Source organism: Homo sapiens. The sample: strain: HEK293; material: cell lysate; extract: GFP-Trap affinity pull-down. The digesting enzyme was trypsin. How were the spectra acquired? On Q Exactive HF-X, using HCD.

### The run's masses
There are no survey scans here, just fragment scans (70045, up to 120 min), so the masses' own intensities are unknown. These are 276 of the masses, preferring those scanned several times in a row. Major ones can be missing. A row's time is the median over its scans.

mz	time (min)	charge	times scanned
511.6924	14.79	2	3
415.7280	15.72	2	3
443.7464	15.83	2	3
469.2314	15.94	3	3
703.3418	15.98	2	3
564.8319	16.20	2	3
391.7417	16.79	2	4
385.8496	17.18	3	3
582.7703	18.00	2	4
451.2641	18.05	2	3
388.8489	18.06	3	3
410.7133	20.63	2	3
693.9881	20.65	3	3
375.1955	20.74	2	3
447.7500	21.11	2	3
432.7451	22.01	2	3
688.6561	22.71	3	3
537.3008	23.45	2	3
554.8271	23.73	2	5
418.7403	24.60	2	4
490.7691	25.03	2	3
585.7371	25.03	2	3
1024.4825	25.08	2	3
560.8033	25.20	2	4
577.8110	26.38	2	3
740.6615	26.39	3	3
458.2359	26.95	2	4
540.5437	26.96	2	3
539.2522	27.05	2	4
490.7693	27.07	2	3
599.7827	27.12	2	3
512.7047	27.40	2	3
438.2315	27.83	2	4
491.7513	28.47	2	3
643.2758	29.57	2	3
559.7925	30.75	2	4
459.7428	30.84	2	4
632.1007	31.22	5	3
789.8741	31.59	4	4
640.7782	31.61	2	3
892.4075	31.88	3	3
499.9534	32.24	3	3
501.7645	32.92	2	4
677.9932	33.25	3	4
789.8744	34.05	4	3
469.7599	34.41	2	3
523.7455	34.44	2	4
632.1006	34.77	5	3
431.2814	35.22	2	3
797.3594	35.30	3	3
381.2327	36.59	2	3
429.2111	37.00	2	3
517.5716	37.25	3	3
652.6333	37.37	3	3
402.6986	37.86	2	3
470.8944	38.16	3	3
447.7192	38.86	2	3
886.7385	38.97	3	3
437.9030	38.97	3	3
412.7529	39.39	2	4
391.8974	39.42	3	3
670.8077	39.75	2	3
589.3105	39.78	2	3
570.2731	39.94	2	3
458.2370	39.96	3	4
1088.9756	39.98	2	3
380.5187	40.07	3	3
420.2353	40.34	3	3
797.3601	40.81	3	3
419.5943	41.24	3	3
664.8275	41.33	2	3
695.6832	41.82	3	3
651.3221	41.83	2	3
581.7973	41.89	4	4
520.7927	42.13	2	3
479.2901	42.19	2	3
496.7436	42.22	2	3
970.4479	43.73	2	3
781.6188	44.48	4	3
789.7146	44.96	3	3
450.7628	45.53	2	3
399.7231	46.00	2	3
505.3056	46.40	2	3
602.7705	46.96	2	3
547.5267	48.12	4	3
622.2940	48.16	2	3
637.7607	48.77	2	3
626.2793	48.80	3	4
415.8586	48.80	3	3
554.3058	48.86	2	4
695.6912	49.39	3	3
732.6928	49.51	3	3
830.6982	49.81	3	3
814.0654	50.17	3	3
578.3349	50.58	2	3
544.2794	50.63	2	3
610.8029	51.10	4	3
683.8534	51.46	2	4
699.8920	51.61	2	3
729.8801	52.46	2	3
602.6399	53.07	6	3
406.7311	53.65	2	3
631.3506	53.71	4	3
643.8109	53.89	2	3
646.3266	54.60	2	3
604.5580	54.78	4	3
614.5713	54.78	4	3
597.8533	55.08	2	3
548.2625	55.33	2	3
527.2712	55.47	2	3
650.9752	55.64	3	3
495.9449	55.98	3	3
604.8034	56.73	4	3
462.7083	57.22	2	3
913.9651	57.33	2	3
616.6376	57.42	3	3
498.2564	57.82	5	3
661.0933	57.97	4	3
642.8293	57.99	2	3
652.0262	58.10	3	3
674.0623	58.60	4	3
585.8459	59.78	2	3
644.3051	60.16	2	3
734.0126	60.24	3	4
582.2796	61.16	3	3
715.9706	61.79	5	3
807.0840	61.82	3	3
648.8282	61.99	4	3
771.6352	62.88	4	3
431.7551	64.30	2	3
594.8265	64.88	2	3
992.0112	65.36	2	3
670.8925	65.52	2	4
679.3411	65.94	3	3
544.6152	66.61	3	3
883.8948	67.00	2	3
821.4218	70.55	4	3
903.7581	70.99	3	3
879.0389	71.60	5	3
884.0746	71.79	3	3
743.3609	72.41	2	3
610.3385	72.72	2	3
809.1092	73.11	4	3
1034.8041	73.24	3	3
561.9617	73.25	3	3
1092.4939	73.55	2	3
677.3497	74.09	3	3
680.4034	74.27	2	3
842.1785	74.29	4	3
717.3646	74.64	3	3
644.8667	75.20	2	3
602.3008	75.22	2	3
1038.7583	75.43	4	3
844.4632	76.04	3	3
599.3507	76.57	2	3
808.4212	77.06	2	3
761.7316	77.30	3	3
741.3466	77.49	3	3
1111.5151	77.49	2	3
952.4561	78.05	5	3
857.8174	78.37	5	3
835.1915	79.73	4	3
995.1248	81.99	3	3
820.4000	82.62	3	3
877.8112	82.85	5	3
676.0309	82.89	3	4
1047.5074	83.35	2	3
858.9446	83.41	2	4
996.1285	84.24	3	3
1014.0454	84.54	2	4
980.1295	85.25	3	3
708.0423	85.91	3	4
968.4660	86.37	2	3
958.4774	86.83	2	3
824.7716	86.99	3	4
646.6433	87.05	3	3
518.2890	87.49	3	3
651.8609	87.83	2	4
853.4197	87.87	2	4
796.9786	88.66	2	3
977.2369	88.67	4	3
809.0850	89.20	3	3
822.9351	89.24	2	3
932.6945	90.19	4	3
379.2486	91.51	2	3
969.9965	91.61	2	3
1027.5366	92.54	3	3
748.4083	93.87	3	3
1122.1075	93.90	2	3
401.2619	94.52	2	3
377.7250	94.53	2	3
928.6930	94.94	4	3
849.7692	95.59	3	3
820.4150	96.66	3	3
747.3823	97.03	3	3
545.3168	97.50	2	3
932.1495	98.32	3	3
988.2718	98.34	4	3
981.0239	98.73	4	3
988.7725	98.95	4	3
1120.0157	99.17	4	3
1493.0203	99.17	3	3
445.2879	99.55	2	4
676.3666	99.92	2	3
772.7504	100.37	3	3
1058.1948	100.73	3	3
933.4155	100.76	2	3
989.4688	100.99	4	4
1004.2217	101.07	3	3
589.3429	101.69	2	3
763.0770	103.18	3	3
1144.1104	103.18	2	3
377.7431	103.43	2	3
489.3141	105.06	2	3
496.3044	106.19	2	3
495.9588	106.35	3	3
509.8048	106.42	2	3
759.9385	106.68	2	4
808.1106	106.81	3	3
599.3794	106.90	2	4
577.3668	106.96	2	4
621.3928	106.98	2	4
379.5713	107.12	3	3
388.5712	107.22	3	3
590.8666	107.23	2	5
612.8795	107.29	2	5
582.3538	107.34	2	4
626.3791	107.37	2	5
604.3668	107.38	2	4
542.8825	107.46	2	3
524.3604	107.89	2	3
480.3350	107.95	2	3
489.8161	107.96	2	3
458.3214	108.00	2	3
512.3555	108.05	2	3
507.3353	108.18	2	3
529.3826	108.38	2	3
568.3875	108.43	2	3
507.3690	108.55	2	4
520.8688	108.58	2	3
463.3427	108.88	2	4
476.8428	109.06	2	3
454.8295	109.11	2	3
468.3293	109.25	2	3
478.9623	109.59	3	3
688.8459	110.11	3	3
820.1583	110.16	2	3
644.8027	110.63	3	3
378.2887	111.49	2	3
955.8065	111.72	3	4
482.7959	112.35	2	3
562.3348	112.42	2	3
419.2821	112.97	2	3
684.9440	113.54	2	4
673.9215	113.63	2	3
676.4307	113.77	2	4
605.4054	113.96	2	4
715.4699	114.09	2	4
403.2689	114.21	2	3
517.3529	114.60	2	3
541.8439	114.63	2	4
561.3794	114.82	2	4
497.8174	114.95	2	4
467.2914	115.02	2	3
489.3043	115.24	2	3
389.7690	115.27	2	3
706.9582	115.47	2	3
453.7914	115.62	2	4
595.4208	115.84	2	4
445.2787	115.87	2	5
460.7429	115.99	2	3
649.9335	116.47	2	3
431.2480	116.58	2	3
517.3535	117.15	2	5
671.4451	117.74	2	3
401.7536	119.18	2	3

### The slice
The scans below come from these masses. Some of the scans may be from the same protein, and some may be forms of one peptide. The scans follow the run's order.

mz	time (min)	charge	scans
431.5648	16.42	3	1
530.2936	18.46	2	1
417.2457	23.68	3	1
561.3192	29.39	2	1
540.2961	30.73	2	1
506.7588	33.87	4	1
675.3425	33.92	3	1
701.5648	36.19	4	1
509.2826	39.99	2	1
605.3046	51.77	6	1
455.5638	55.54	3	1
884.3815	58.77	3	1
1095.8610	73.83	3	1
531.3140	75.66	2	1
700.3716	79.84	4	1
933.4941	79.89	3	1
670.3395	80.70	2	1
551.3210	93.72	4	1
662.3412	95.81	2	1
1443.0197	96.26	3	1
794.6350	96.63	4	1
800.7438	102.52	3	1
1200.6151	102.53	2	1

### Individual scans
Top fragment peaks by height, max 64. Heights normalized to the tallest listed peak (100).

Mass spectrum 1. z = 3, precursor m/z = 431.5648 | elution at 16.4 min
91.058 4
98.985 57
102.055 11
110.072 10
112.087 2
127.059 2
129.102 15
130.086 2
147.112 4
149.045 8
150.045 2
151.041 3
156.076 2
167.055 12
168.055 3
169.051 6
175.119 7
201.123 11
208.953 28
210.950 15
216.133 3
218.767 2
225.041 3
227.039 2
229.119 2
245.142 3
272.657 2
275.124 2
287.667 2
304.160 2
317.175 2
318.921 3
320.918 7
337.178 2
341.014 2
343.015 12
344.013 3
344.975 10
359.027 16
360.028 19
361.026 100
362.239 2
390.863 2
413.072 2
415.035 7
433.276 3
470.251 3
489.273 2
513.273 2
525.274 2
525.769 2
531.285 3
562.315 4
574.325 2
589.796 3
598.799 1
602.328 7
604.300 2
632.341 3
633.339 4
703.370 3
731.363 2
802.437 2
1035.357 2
Ion assignments: y1 at 147.112 | y3 at 362.239 | y4 at 433.276 | y5 at 562.315 | y10^2+ at 525.274 | b5 at 531.285 | b6 at 602.328 | b7 at 731.363 | y1-H2O at 129.102 | y1-NH3 at 130.086 | y5-H2O^2+ at 272.657 | y6-H2O^2+ at 337.178 | b5-H2O at 513.273 | a6 at 574.325 | immonium E at 102.055 | immonium R-NH3 at 112.087
Likeliest peptide: SRLSSAEEASKK (confidence 0.90)
Source protein: Protein FRA10AC1 (FRA10AC1, Q70Z53)
Looks chimeric with: VEQHVVDGKER (3+), giving y1 at 175.119 | b2 at 229.119 | y2 at 304.160 | y4 at 489.273 | y5 at 604.300 | y6 at 703.370 | y7 at 802.437

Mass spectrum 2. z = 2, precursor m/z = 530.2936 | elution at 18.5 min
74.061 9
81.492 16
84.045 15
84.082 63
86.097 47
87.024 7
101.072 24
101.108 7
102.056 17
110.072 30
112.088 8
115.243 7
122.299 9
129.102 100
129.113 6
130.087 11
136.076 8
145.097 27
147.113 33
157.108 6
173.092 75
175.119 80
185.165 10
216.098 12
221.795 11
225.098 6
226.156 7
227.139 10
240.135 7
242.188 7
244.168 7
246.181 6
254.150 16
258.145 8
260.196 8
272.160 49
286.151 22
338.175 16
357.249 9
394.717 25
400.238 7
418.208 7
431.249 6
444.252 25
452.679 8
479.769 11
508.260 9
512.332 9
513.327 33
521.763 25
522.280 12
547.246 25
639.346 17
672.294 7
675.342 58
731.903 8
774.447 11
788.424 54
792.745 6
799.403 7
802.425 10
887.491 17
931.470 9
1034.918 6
Ion assignments: y1 at 175.119 | y3 at 418.208 | y4 at 547.246 | y5 at 675.342 | y5^2+ at 338.175 | y6 at 788.424 | y6^2+ at 394.717 | y7 at 887.491 | y7^2+ at 444.252 | y8^2+ at 479.769 | b2 at 173.092 | b3 at 272.160 | y1-H2O at 157.108 | y2-H2O at 286.151 | b3-H2O at 254.150 | a1 at 74.061 | a2 at 145.097 | a3 at 244.168 | internal KE-H2O at 240.135 | internal IK at 242.188 | internal KE at 258.145 | immonium E-H2O at 84.045 | immonium K-NH3 at 84.082 | immonium L/I at 86.097 | immonium K at 101.108 | immonium E at 102.056 | immonium R-NH3 at 112.088 | immonium R at 129.113
Likeliest peptide: TAVIKENER (confidence 0.99)
Source protein: STE20-like serine/threonine-protein kinase (SLK, Q9H2G2)

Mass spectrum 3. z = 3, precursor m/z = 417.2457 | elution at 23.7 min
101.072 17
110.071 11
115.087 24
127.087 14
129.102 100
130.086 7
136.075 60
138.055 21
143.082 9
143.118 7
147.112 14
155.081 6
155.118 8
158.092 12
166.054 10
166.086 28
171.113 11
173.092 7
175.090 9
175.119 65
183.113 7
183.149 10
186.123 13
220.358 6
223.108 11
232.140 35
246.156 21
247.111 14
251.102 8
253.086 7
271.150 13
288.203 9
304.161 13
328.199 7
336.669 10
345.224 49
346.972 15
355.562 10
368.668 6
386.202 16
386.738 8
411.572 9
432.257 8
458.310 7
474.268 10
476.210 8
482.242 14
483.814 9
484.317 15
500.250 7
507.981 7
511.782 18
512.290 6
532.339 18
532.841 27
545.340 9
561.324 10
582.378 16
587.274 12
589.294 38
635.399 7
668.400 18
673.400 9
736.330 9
Ion assignments: y1 at 175.119 | y2 at 304.161 | y3 at 432.257 | y4 at 545.340 | y5 at 673.400 | y6^2+ at 386.738 | y8^2+ at 511.782 | y9^2+ at 561.324 | y1-NH3 at 158.092 | y5-H2O^2+ at 328.199 | parent-NH3^3+ at 411.572 | immonium Q at 101.072 | immonium Y at 136.075
Likeliest peptide: KVSYVQLKER (confidence 0.99)
Source protein: Desmoplakin (DSP, P15924)

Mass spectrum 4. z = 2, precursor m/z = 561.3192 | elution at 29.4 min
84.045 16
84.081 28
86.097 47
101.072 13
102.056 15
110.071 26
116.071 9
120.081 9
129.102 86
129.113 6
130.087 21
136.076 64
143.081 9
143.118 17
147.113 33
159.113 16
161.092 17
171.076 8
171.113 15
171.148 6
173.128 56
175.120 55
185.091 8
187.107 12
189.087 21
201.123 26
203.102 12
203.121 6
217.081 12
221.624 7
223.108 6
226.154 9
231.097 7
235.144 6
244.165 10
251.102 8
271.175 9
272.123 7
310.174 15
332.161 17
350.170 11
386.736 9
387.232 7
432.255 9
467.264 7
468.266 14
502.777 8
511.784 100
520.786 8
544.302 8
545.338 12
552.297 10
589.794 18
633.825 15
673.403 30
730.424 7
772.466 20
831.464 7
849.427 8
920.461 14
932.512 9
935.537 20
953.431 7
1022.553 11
Relative to scan 3, the neutral mass is about 128.09 Da lighter. Recurring here: that scan's y1, y3, y4, y5, y6^2+ and y8^2+.
Ion assignments: y1 at 175.120 | y3 at 432.255 | y4 at 545.338 | y5 at 673.403 | y6 at 772.466 | y6^2+ at 386.736 | y7 at 935.537 | y7^2+ at 468.266 | y8 at 1022.553 | y8^2+ at 511.784 | b2 at 187.107 | b3 at 350.170 | y8-H2O^2+ at 502.777 | b3-H2O at 332.161 | a2 at 159.113 | immonium E-H2O at 84.045 | immonium K-NH3 at 84.081 | immonium L/I at 86.097 | immonium Q at 101.072 | immonium E at 102.056 | immonium R at 129.113 | immonium Y at 136.076
Likeliest peptide: VSYVQLKER (confidence 0.99)
Source protein: Desmoplakin (DSP, P15924)

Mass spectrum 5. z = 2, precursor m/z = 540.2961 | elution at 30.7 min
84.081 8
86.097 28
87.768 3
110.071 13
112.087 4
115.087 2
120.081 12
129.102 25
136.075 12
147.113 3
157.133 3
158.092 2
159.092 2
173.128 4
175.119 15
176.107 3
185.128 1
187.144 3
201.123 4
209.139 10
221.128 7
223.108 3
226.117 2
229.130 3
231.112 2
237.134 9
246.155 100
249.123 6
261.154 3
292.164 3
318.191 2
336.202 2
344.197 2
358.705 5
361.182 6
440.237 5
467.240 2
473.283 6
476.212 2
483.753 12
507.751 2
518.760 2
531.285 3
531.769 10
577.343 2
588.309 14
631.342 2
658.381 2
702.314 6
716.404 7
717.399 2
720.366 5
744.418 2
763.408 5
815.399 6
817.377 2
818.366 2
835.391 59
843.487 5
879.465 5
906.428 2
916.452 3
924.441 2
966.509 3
Ion assignments: y1 at 175.119 | y4 at 473.283 | y5 at 588.309 | y6 at 716.404 | y6^2+ at 358.705 | y7 at 879.465 | y7^2+ at 440.237 | y8^2+ at 483.753 | b2 at 201.123 | y1-NH3 at 158.092 | a2 at 173.128 | parent-H2O^2+ at 531.285 | immonium K-NH3 at 84.081 | immonium L/I at 86.097 | immonium R-NH3 at 112.087 | immonium Y at 136.075
Likeliest peptide: ISYKDAINR (confidence 0.99)
Source protein: Desmoplakin (DSP, P15924)
Looks chimeric with: HVVLGAIENK (2+), giving y1 at 147.113 | b2 at 237.134 | y2 at 261.154 | b3 at 336.202 | b6 at 577.343 | y6 at 631.342 | y7 at 744.418 | y8 at 843.487

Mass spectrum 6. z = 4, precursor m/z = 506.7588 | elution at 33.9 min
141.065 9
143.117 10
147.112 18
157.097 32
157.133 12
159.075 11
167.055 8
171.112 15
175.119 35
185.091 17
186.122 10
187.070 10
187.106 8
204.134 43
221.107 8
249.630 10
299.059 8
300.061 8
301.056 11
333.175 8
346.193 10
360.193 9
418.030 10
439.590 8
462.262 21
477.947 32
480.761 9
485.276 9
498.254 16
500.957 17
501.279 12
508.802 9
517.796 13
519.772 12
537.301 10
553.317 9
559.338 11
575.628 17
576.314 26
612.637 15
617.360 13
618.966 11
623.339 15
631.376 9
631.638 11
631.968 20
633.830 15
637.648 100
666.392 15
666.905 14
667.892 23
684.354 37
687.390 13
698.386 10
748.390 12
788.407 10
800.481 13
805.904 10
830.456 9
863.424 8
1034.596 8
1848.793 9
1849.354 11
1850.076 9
Ion assignments: y1 at 175.119 | y7^2+ at 462.262 | y8^2+ at 519.772 | y9^2+ at 576.314 | y10^2+ at 633.830 | y11^2+ at 684.354 | y12^2+ at 748.390 | y13^2+ at 805.904 | y14^3+ at 575.628 | y16^3+ at 637.648 | b2 at 171.112 | a2 at 143.117
Likeliest peptide: LGENDKTDLDVIRENHR (confidence 0.99)
Source protein: Protein FRA10AC1 (FRA10AC1, Q70Z53)

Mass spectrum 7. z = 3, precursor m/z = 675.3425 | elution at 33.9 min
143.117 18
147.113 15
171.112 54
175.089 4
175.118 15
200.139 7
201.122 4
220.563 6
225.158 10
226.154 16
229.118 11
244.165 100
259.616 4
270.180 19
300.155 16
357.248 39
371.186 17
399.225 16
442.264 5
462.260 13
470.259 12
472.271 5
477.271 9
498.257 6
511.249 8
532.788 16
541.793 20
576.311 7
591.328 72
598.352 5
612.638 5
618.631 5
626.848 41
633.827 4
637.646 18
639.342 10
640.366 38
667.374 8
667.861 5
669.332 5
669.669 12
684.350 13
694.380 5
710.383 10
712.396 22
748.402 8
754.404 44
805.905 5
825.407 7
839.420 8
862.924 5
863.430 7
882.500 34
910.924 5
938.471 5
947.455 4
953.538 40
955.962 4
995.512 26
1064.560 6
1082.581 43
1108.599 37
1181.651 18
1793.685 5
The same neutral mass as scan 6, at another charge and at about the same time. Shared peaks include scan 6's y1, y7^2+, y9^2+, y10^2+, y11^2+, y12^2+, y13^2+ and y16^3+.
Ion assignments: y1 at 175.118 | y7^2+ at 462.260 | y9^2+ at 576.311 | y10^2+ at 633.827 | y11^2+ at 684.350 | y12^2+ at 748.402 | y13^2+ at 805.905 | y14^2+ at 862.924 | y16^2+ at 955.962 | y16^3+ at 637.646 | b2 at 171.112 | b3 at 300.155 | y16-NH3^2+ at 947.455 | a2 at 143.117 | parent-H2O^3+ at 669.332 | parent-NH3^3+ at 669.669 | y14^2+ iso1 at 863.430
Likeliest peptide: LGENDKTDLDVIRENHR (confidence 0.99)
Source protein: Protein FRA10AC1 (FRA10AC1, Q70Z53)

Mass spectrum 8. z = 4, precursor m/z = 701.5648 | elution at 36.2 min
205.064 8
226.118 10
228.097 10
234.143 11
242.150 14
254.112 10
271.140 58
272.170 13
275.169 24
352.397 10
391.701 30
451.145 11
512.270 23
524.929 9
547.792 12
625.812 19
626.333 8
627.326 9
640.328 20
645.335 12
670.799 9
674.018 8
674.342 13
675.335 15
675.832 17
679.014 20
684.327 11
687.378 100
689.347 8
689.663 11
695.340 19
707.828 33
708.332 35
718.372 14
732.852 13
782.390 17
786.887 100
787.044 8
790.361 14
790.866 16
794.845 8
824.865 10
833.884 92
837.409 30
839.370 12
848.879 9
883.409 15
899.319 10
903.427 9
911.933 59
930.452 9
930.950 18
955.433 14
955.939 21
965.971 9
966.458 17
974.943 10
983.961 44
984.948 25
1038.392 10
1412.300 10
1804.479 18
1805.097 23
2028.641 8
Ion assignments: y2 at 234.143 | y11^2+ at 625.812 | y12^2+ at 675.335 | y13^2+ at 732.852 | y14^2+ at 790.361 | y15^2+ at 833.884 | y16^2+ at 883.409 | y17^2+ at 911.933 | y18^2+ at 955.433 | y19^2+ at 983.961 | b3 at 271.140 | b12 at 1038.392 | y15-H2O^2+ at 824.865 | y17-NH3^2+ at 903.427 | y19-H2O^2+ at 974.943 | b3-NH3 at 254.112 | y12^2+ iso1 at 675.832 | y14^2+ iso1 at 790.866 | y18^2+ iso1 at 955.939
Likeliest peptide: NGVGTSSSM(ox)GSGVSDDVFSSSRHESVSK (confidence 0.90)
Source protein: Desmoplakin (DSP, P15924)

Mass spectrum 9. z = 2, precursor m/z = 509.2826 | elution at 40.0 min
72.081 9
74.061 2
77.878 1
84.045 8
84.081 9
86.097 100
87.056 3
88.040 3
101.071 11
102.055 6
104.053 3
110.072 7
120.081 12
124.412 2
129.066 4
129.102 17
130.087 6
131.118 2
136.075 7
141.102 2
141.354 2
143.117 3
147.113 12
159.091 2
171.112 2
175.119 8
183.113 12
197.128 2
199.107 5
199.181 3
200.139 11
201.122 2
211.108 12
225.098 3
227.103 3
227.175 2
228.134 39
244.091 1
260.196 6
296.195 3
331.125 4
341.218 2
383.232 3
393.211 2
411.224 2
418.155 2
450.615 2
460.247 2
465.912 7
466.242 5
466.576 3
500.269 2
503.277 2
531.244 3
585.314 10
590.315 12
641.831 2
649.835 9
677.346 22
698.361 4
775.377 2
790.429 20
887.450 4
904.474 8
Ion assignments: y1 at 147.113 | y2 at 260.196 | y4 at 503.277 | y5 at 590.315 | y6 at 677.346 | y7 at 790.429 | y8 at 904.474 | b2 at 228.134 | b3 at 341.218 | y1-H2O at 129.102 | y1-NH3 at 130.087 | y8-NH3 at 887.450 | b2-NH3 at 211.108 | b4-NH3 at 411.224 | a2 at 200.139 | internal LS-H2O at 183.113 | internal LS at 201.122 | internal NE at 244.091 | internal SNE at 331.125 | internal SSNE at 418.155 | immonium E-H2O at 84.045 | immonium K-NH3 at 84.081 | immonium L/I at 86.097 | immonium N at 87.056 | immonium E at 102.055
Likeliest peptide: LNLSSNELK (confidence 0.99)
Source protein: Leucine-rich repeat-containing protein 40 (LRRC40, Q9H9A6)

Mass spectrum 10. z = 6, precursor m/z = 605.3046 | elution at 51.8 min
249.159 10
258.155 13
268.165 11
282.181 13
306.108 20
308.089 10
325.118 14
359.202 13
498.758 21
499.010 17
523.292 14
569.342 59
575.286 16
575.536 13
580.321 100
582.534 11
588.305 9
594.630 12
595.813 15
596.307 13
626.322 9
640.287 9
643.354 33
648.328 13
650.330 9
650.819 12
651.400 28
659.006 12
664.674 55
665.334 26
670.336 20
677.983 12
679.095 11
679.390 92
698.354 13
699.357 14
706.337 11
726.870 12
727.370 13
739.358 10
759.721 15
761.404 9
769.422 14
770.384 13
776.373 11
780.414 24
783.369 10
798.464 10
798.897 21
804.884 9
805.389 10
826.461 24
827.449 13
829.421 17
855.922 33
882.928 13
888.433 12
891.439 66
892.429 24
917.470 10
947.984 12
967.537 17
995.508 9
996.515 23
Ion assignments: no assignments
Likeliest peptide: none found

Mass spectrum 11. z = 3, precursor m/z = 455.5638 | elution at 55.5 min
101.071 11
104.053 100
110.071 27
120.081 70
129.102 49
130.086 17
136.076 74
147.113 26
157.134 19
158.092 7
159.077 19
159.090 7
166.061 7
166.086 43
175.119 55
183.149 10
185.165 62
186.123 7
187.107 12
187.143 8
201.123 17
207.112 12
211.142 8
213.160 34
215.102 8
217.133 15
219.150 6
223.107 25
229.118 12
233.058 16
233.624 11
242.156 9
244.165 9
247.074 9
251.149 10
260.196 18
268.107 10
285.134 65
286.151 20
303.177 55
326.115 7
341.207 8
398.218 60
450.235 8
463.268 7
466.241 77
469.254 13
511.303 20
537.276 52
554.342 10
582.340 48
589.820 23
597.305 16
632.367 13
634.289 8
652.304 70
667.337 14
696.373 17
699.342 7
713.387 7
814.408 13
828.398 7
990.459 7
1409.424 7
Ion assignments: y1 at 175.119 | y2 at 303.177 | y3 at 466.241 | y3^2+ at 233.624 | y4 at 537.276 | y5 at 652.304 | b2 at 285.134 | b3 at 398.218 | b4 at 511.303 | b5 at 582.340 | b6 at 713.387 | y1-NH3 at 158.092 | y2-NH3 at 286.151 | y5-H2O at 634.289 | a5 at 554.342 | internal MD at 247.074 | internal HL at 251.149 | immonium Q at 101.071 | immonium M at 104.053 | immonium H at 110.071 | immonium F at 120.081 | immonium Y at 136.076
Likeliest peptide: FHLIAMDAYQR (confidence 0.99)
Source protein: Protein FRA10AC1 (FRA10AC1, Q70Z53)

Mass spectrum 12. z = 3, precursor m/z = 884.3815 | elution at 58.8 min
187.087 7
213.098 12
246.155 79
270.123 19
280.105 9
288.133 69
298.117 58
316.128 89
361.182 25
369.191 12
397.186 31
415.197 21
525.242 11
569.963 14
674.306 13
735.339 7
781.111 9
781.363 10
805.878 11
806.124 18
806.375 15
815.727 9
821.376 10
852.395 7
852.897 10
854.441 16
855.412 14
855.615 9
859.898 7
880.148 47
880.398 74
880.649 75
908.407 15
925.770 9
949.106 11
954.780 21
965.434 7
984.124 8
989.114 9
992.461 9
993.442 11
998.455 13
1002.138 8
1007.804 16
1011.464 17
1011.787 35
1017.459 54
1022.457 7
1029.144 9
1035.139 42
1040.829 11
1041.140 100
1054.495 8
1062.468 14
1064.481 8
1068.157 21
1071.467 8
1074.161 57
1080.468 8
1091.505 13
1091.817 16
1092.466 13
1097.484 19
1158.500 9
Ion assignments: y2 at 213.098 | y7 at 674.306 | y8 at 821.376 | y9 at 908.407 | y10 at 1071.467 | y11 at 1158.500 | b7 at 735.339 | b10 at 993.442 | b11 at 1080.468 | a10 at 965.434
Likeliest peptide: RGSFDATGNSSYSYSYSFSSSSIGH (confidence 0.90)
Source protein: Desmoplakin (DSP, P15924)

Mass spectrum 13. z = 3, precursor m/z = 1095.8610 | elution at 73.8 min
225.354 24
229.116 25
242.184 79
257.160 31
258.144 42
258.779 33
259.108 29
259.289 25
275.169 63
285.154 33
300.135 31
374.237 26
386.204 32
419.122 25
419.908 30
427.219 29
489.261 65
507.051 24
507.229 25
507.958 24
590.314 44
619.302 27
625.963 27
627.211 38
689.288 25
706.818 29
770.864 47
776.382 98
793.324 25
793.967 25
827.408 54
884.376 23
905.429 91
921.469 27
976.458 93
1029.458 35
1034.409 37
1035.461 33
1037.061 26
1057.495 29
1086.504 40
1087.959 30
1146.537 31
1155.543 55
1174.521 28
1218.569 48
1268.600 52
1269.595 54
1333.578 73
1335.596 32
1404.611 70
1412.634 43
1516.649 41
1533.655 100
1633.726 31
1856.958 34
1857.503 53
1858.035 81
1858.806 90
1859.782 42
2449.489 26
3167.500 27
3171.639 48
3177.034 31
Ion assignments: y2 at 275.169 | y3 at 374.237 | y4 at 489.261 | y5 at 590.314 | y6 at 776.382 | y7 at 905.429 | y8 at 976.458 | y10 at 1218.569 | y11 at 1333.578 | y12 at 1404.611 | y13 at 1533.655 | b2 at 242.184 | b10 at 1155.543 | b11 at 1268.600 | b14^2+ at 770.864 | b15^2+ at 827.408 | y2-H2O at 257.160 | y2-NH3 at 258.144 | y9-H2O at 1086.504 | y13-NH3 at 1516.649 | y19-NH3^2+ at 1057.495 | b21-H2O^2+ at 1146.537 | internal DI at 229.116 | b11 iso1 at 1269.595
Likeliest peptide: LKPGDWSQQDIGTNLVEADNQAEWTDVQK (confidence 0.99)
Source protein: tRNA (guanosine(18)-2'-O)-methyltransferase TARBP1 (TARBP1, Q13395)

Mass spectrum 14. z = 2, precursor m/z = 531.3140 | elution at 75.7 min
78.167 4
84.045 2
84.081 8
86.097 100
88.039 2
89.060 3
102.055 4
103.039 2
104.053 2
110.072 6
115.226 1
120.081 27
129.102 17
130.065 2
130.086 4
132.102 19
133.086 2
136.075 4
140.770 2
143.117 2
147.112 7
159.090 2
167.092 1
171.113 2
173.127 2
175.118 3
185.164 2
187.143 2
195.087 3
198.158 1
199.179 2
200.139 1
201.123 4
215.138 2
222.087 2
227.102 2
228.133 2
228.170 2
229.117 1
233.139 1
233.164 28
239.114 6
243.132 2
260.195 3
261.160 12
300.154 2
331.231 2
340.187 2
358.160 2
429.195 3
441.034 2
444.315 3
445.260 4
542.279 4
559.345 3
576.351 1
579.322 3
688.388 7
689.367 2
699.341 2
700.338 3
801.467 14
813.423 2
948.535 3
Ion assignments: y1 at 147.112 | y2 at 260.195 | y3 at 331.231 | y4 at 444.315 | y5 at 559.345 | y6 at 688.388 | y7 at 801.467 | y8 at 948.535 | b2 at 261.160 | y1-H2O at 129.102 | y1-NH3 at 130.086 | a2 at 233.164 | internal DL-CO at 201.123 | internal IE-CO at 215.138 | internal DL at 229.117 | internal IE at 243.132 | internal DLA at 300.154 | internal IED at 358.160 | internal EDLA at 429.195 | immonium E-H2O at 84.045 | immonium K-NH3 at 84.081 | immonium L/I at 86.097 | immonium D at 88.039 | immonium E at 102.055 | immonium F at 120.081
Likeliest peptide: LFIEDLAIK (confidence 0.99)
Source protein: tRNA (guanosine(18)-2'-O)-methyltransferase TARBP1 (TARBP1, Q13395)

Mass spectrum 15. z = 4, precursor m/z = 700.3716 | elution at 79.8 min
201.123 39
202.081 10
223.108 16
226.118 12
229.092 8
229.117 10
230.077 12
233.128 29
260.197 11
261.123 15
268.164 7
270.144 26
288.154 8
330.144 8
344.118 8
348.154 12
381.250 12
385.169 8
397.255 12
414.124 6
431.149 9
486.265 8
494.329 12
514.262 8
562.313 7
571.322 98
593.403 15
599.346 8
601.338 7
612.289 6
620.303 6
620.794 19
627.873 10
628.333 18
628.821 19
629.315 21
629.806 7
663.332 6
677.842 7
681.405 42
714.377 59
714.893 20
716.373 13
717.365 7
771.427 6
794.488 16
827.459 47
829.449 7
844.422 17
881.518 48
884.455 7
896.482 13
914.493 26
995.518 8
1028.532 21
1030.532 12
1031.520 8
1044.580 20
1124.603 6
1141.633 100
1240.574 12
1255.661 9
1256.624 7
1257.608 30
Ion assignments: y2 at 260.197 | y3 at 397.255 | y6 at 681.405 | y7 at 794.488 | y8 at 881.518 | y9 at 1044.580 | y10 at 1141.633 | y10^2+ at 571.322 | y13^2+ at 714.893 | y14^2+ at 771.427 | b2 at 201.123 | b4 at 486.265 | b5 at 599.346 | b6 at 714.377 | b7 at 827.459 | b8 at 914.493 | b9 at 1028.532 | b11 at 1257.608 | b11^2+ at 629.315 | y10-NH3 at 1124.603 | y10-H2O^2+ at 562.313 | b8-H2O at 896.482 | b11-NH3 at 1240.574 | b11-H2O^2+ at 620.303 | b11-NH3^2+ at 620.794 | internal SN at 202.081 | internal NN at 229.092 | internal LD at 229.117 | internal ND at 230.077 | internal PY-CO at 233.128 | internal PY at 261.123 | internal ISS-H2O at 270.144 | internal ISS at 288.154 | internal NND at 344.118 | internal SNND at 431.149 | internal ERLD at 514.262
Likeliest peptide: SLERLDLSNNDISSLPYSLGNLHLK (confidence 0.99)
Source protein: Leucine-rich repeat-containing protein 40 (LRRC40, Q9H9A6)
Looks chimeric with: SYPGLLIVPQSVQDNALQR (3+), giving b3 at 348.154 | y5 at 601.338 | y7 at 844.422 | y9 at 1030.532

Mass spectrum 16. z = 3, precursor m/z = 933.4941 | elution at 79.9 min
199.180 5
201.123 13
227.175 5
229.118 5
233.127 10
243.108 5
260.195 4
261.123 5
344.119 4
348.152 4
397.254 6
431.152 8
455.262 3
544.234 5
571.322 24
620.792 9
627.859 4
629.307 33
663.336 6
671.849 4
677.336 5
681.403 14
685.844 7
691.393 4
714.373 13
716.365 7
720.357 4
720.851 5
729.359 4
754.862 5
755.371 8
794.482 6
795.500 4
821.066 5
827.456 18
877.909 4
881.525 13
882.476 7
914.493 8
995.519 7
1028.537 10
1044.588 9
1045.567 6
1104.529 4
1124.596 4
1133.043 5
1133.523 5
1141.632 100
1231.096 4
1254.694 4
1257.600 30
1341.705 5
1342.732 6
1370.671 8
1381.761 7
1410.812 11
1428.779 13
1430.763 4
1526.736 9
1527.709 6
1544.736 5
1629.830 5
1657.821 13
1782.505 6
The same neutral mass as scan 15, in a different charge state and at about the same time. Recurring here: that scan's y2, y3, y6, y7, y8, y9, y10 and y10^2+.
Ion assignments: y2 at 260.195 | y3 at 397.254 | y6 at 681.403 | y7 at 794.482 | y8 at 881.525 | y9 at 1044.588 | y10 at 1141.632 | y10^2+ at 571.322 | y11^2+ at 627.859 | y13 at 1428.779 | b2 at 201.123 | b6 at 714.373 | b7 at 827.456 | b8 at 914.493 | b9 at 1028.537 | b11 at 1257.600 | b11^2+ at 629.307 | b12 at 1370.671 | b12^2+ at 685.844 | b13^2+ at 729.359 | b14 at 1544.736 | b15 at 1657.821 | y10-NH3 at 1124.596 | b11-NH3^2+ at 620.792 | b12-NH3^2+ at 677.336 | b13-H2O^2+ at 720.357 | b13-NH3^2+ at 720.851 | b14-H2O at 1526.736 | b14-NH3 at 1527.709 | a15 at 1629.830 | internal LD at 229.118 | internal PY-CO at 233.127 | internal PY at 261.123 | internal NND at 344.119 | internal PYS at 348.152 | internal SNND at 431.152
Likeliest peptide: SLERLDLSNNDISSLPYSLGNLHLK (confidence 0.99)
Source protein: Leucine-rich repeat-containing protein 40 (LRRC40, Q9H9A6)

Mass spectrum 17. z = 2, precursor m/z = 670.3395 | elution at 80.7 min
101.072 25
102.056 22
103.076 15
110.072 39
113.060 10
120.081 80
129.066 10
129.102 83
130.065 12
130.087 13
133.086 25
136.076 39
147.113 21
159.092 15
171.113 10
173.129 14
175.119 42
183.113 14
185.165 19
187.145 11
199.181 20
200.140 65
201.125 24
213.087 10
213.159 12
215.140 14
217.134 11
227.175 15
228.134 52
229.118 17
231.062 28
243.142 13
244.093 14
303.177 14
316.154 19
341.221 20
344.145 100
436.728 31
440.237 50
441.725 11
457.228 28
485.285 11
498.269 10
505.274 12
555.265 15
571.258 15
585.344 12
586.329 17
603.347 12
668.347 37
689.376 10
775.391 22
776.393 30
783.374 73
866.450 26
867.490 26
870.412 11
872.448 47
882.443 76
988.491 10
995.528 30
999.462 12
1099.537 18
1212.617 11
Ion assignments: y4 at 555.265 | y5 at 668.347 | y6 at 870.412 | y7 at 999.462 | b2 at 228.134 | b3 at 341.221 | b7-NH3 at 882.443 | b8-H2O^2+ at 505.274 | a2 at 200.140 | immonium E at 102.056 | immonium Y at 136.076 | immonium W at 159.092
Likeliest peptide: NLIEW(ox)LNKYM (confidence 0.70) / NLIEWLNKYM(ox) (confidence 0.25)
Positional isomers that this scan does not fully resolve.
Source protein: Carboxymethylenebutenolidase homolog (CMBL, Q96DG6)

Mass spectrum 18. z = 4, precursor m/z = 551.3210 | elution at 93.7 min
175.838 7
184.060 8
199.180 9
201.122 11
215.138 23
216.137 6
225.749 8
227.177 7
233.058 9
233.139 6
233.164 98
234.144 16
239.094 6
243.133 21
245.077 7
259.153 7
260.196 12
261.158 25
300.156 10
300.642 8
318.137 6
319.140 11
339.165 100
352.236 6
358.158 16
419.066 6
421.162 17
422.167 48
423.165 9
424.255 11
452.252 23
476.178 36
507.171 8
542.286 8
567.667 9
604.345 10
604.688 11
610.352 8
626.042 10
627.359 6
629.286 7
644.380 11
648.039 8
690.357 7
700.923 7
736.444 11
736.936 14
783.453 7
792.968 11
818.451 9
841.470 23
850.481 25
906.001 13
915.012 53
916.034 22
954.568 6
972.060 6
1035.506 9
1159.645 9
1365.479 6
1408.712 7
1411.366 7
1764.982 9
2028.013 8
Ion assignments: y2 at 234.144 | y6 at 690.357 | y7 at 818.451 | y10 at 1159.645 | y11^2+ at 644.380 | y12^2+ at 700.923 | y13^2+ at 736.444 | y14^2+ at 792.968 | y15^2+ at 850.481 | y16^2+ at 915.012 | y16^3+ at 610.352 | y17^3+ at 648.039 | b2 at 261.158 | y2-H2O at 216.137 | y4-NH3^2+ at 215.138 | y16-H2O^2+ at 906.001 | a2 at 233.164 | internal DLA at 300.156 | internal IED at 358.158
Likeliest peptide: LFIEDLAIKLLDKDELVSK (confidence 0.99)
Source protein: tRNA (guanosine(18)-2'-O)-methyltransferase TARBP1 (TARBP1, Q13395)

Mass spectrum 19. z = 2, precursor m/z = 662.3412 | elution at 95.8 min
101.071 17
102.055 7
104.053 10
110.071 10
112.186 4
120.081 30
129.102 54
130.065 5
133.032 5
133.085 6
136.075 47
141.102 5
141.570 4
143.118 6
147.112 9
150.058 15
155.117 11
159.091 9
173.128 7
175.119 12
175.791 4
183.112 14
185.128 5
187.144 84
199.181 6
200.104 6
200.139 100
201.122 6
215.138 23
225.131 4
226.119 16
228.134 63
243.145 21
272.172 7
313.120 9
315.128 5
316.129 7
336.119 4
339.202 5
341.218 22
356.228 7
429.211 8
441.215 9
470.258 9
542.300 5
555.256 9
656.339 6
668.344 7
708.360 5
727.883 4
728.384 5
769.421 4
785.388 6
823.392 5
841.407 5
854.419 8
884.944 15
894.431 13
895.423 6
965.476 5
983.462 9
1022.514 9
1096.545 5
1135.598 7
Ion assignments: y1 at 150.058 | y2 at 313.120 | y3 at 441.215 | y4 at 555.256 | y5 at 668.344 | y6 at 854.419 | y7 at 983.462 | y8 at 1096.545 | b2 at 228.134 | b3 at 341.218 | b4 at 470.258 | b5 at 656.339 | b6 at 769.421 | a2 at 200.139 | internal LNK at 356.228 | internal IEW at 429.211 | immonium E at 102.055 | immonium M at 104.053 | immonium Y at 136.075 | immonium W at 159.091
Likeliest peptide: NLIEWLNKYM (confidence 0.99)
Source protein: Carboxymethylenebutenolidase homolog (CMBL, Q96DG6)
Looks chimeric with: TIAQDYGVLKADEGISFR (3+), giving y1 at 175.119 | b2 at 215.138 | y6 at 708.360 | y7 at 823.392 | y8 at 894.431 | y10 at 1135.598

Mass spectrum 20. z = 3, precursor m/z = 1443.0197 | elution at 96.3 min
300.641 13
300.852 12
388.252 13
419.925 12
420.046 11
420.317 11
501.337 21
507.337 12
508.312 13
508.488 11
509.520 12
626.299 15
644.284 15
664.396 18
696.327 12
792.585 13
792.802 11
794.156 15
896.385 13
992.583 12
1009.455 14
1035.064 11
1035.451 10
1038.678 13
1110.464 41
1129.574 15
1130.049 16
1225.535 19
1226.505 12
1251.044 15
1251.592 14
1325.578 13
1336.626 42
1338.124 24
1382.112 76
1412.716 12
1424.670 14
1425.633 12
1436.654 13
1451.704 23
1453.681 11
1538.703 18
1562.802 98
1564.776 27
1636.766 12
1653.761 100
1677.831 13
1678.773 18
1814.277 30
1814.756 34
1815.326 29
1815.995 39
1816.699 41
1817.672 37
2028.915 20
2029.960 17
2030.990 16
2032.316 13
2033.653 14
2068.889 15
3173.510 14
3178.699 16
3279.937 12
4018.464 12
Ion assignments: y3 at 388.252 | y4 at 501.337 | y5 at 664.396 | y8 at 992.583 | y13 at 1562.802 | y14 at 1677.831 | y19^2+ at 1129.574 | y23^2+ at 1336.626 | b7 at 896.385 | b8 at 1009.455 | b10 at 1225.535 | b12 at 1451.704 | b14 at 1653.761 | b22^2+ at 1251.044 | b24^2+ at 1382.112 | parent-NH3^3+ at 1436.654 | internal PSDDTK at 644.284
Likeliest peptide: RGYFNEELSEILSDPSDDTKGFFDPNTEENLTYLQLK via the M+2 peak (confidence 0.90)
Source protein: Desmoplakin (DSP, P15924)

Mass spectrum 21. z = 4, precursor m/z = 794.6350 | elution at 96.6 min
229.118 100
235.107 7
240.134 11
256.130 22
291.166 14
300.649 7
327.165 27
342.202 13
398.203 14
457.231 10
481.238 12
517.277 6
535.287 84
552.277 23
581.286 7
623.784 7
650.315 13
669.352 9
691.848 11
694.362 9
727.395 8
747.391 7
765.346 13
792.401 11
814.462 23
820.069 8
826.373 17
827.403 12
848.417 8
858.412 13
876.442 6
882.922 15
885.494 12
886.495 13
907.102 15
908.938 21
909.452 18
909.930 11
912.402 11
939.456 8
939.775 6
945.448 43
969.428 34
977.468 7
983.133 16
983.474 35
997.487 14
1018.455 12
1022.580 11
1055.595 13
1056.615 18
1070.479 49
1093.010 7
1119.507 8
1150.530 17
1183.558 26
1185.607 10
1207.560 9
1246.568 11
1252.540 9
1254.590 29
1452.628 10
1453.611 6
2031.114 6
Ion assignments: y3 at 291.166 | y5 at 535.287 | y6 at 650.315 | y7 at 765.346 | y8 at 912.402 | y9 at 969.428 | y10 at 1070.479 | y11 at 1183.558 | y12 at 1254.590 | y13^2+ at 691.848 | y16^2+ at 827.403 | y17^2+ at 908.938 | y24^3+ at 907.102 | y25^3+ at 945.448 | y26^3+ at 983.133 | b2 at 229.118 | b3 at 342.202 | b4 at 457.231 | b10 at 1246.568 | b10^2+ at 623.784 | y5-H2O at 517.277 | internal YA at 235.107 | y26^3+ iso1 at 983.474
Likeliest peptide: DLIDFDDRQQIYAAEKAITGFDDPFSGK (confidence 0.99)
Source protein: Desmoplakin (DSP, P15924)

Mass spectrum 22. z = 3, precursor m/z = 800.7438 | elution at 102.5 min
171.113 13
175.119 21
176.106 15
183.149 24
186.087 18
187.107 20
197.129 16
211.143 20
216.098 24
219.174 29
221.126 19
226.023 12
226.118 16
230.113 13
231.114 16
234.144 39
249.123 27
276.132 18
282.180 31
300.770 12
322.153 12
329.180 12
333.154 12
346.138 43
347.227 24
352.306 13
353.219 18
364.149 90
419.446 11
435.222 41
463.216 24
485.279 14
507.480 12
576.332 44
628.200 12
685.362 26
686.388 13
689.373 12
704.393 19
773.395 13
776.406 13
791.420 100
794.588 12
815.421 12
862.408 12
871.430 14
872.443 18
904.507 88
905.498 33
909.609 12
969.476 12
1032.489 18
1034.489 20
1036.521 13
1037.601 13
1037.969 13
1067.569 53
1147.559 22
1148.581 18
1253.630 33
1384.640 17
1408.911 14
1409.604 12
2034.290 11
Ion assignments: y2 at 234.144 | y3 at 347.227 | y5 at 576.332 | y6 at 704.393 | y7 at 791.420 | y8 at 904.507 | y9 at 1067.569 | y10 at 1253.630 | b2 at 249.123 | b3 at 364.149 | b4 at 463.216 | b8 at 815.421 | b9 at 872.443 | b11 at 1147.559 | y6-H2O at 686.388 | b2-H2O at 231.114 | b3-H2O at 346.138 | a2 at 221.126 | a4 at 435.222 | internal PL-CO at 183.149 | internal VP at 197.129 | internal PL at 211.143 | internal SQ at 216.098 | internal QT at 230.113 | internal FQ at 276.132 | internal PLA at 282.180 | internal LSQ at 329.180 | internal GFQ at 333.154 | internal PLAA at 353.219
Likeliest peptide: FTDVPLAAGFQWYLSQTQLSK (confidence 0.99)
Source protein: tRNA (guanosine(18)-2'-O)-methyltransferase TARBP1 (TARBP1, Q13395)

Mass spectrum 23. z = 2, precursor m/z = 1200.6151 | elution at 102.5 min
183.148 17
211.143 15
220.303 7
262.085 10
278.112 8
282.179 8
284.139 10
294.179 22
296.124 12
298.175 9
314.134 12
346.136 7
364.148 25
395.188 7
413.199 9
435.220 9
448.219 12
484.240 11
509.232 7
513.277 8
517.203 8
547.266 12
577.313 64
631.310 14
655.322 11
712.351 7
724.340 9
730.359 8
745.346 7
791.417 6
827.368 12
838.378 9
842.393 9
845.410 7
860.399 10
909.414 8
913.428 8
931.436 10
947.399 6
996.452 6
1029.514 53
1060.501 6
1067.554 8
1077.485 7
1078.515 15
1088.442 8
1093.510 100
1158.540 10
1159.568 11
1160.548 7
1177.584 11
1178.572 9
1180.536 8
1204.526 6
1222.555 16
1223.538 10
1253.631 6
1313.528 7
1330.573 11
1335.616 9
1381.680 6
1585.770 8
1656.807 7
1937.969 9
Same neutral mass as scan 22, in a different charge state and at about the same time. Recurring here: scan 22's b3, y7, y9 and y10.
Ion assignments: y7 at 791.417 | y9 at 1067.554 | y10 at 1253.631 | y11 at 1381.680 | y13 at 1585.770 | y14 at 1656.807 | y17 at 1937.969 | b3 at 364.148 | b3-H2O at 346.136
Likeliest peptide: FTDVPLAAGFQWYLSQTQLSK (confidence 0.90)
Source protein: tRNA (guanosine(18)-2'-O)-methyltransferase TARBP1 (TARBP1, Q13395)

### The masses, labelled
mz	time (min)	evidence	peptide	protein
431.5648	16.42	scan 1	SRLSSAEEASKK	FRA10AC1
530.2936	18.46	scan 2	TAVIKENER	SLK
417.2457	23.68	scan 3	KVSYVQLKER	DSP
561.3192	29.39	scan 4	VSYVQLKER	DSP
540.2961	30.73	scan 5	ISYKDAINR	DSP
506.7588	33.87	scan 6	LGENDKTDLDVIRENHR	FRA10AC1
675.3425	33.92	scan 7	LGENDKTDLDVIRENHR	FRA10AC1
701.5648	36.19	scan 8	NGVGTSSSM(ox)GSGVSDDVFSSSRHESVSK	DSP
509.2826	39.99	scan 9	LNLSSNELK	LRRC40
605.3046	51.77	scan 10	not assigned	-
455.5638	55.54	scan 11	FHLIAMDAYQR	FRA10AC1
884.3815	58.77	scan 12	RGSFDATGNSSYSYSYSFSSSSIGH	DSP
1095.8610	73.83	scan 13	LKPGDWSQQDIGTNLVEADNQAEWTDVQK	TARBP1
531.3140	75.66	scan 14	LFIEDLAIK	TARBP1
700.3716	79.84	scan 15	SLERLDLSNNDISSLPYSLGNLHLK	LRRC40
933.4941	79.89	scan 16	SLERLDLSNNDISSLPYSLGNLHLK	LRRC40
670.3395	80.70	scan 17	NLIEW(ox)LNKYM (site uncertain)	CMBL
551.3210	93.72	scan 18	LFIEDLAIKLLDKDELVSK	TARBP1
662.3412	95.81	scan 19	NLIEWLNKYM	CMBL
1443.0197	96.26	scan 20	RGYFNEELSEILSDPSDDTKGFFDPNTEENLTYLQLK via the M+2 peak	DSP
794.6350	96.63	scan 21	DLIDFDDRQQIYAAEKAITGFDDPFSGK	DSP
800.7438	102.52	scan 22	FTDVPLAAGFQWYLSQTQLSK	TARBP1
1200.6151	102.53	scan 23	FTDVPLAAGFQWYLSQTQLSK	TARBP1

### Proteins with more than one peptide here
- Scans 1, 6, 7 and 11: 3 peptides of Protein FRA10AC1 (FRA10AC1, Q70Z53). These scans cover residues 66-76, 98-114 and 248-259 of its 315 residues.
- Scans 3, 4, 5, 8, 12, 20 and 21: 7 peptides of Desmoplakin (DSP, P15924). These scans cover residues 2076-2103, 2180-2189, 2394-2430, 2565-2592, 2783-2791 and 2847-2871 of its 2871 residues.
- Scans 9, 15 and 16: 2 peptides of Leucine-rich repeat-containing protein 40 (LRRC40, Q9H9A6). These scans cover residues 202-210 and 313-337 of its 602 residues.
- Scans 13, 14, 18, 22 and 23: 4 peptides of tRNA (guanosine(18)-2'-O)-methyltransferase TARBP1 (TARBP1, Q13395). These scans cover residues 1136-1154 and 1383-1432 of its 1621 residues.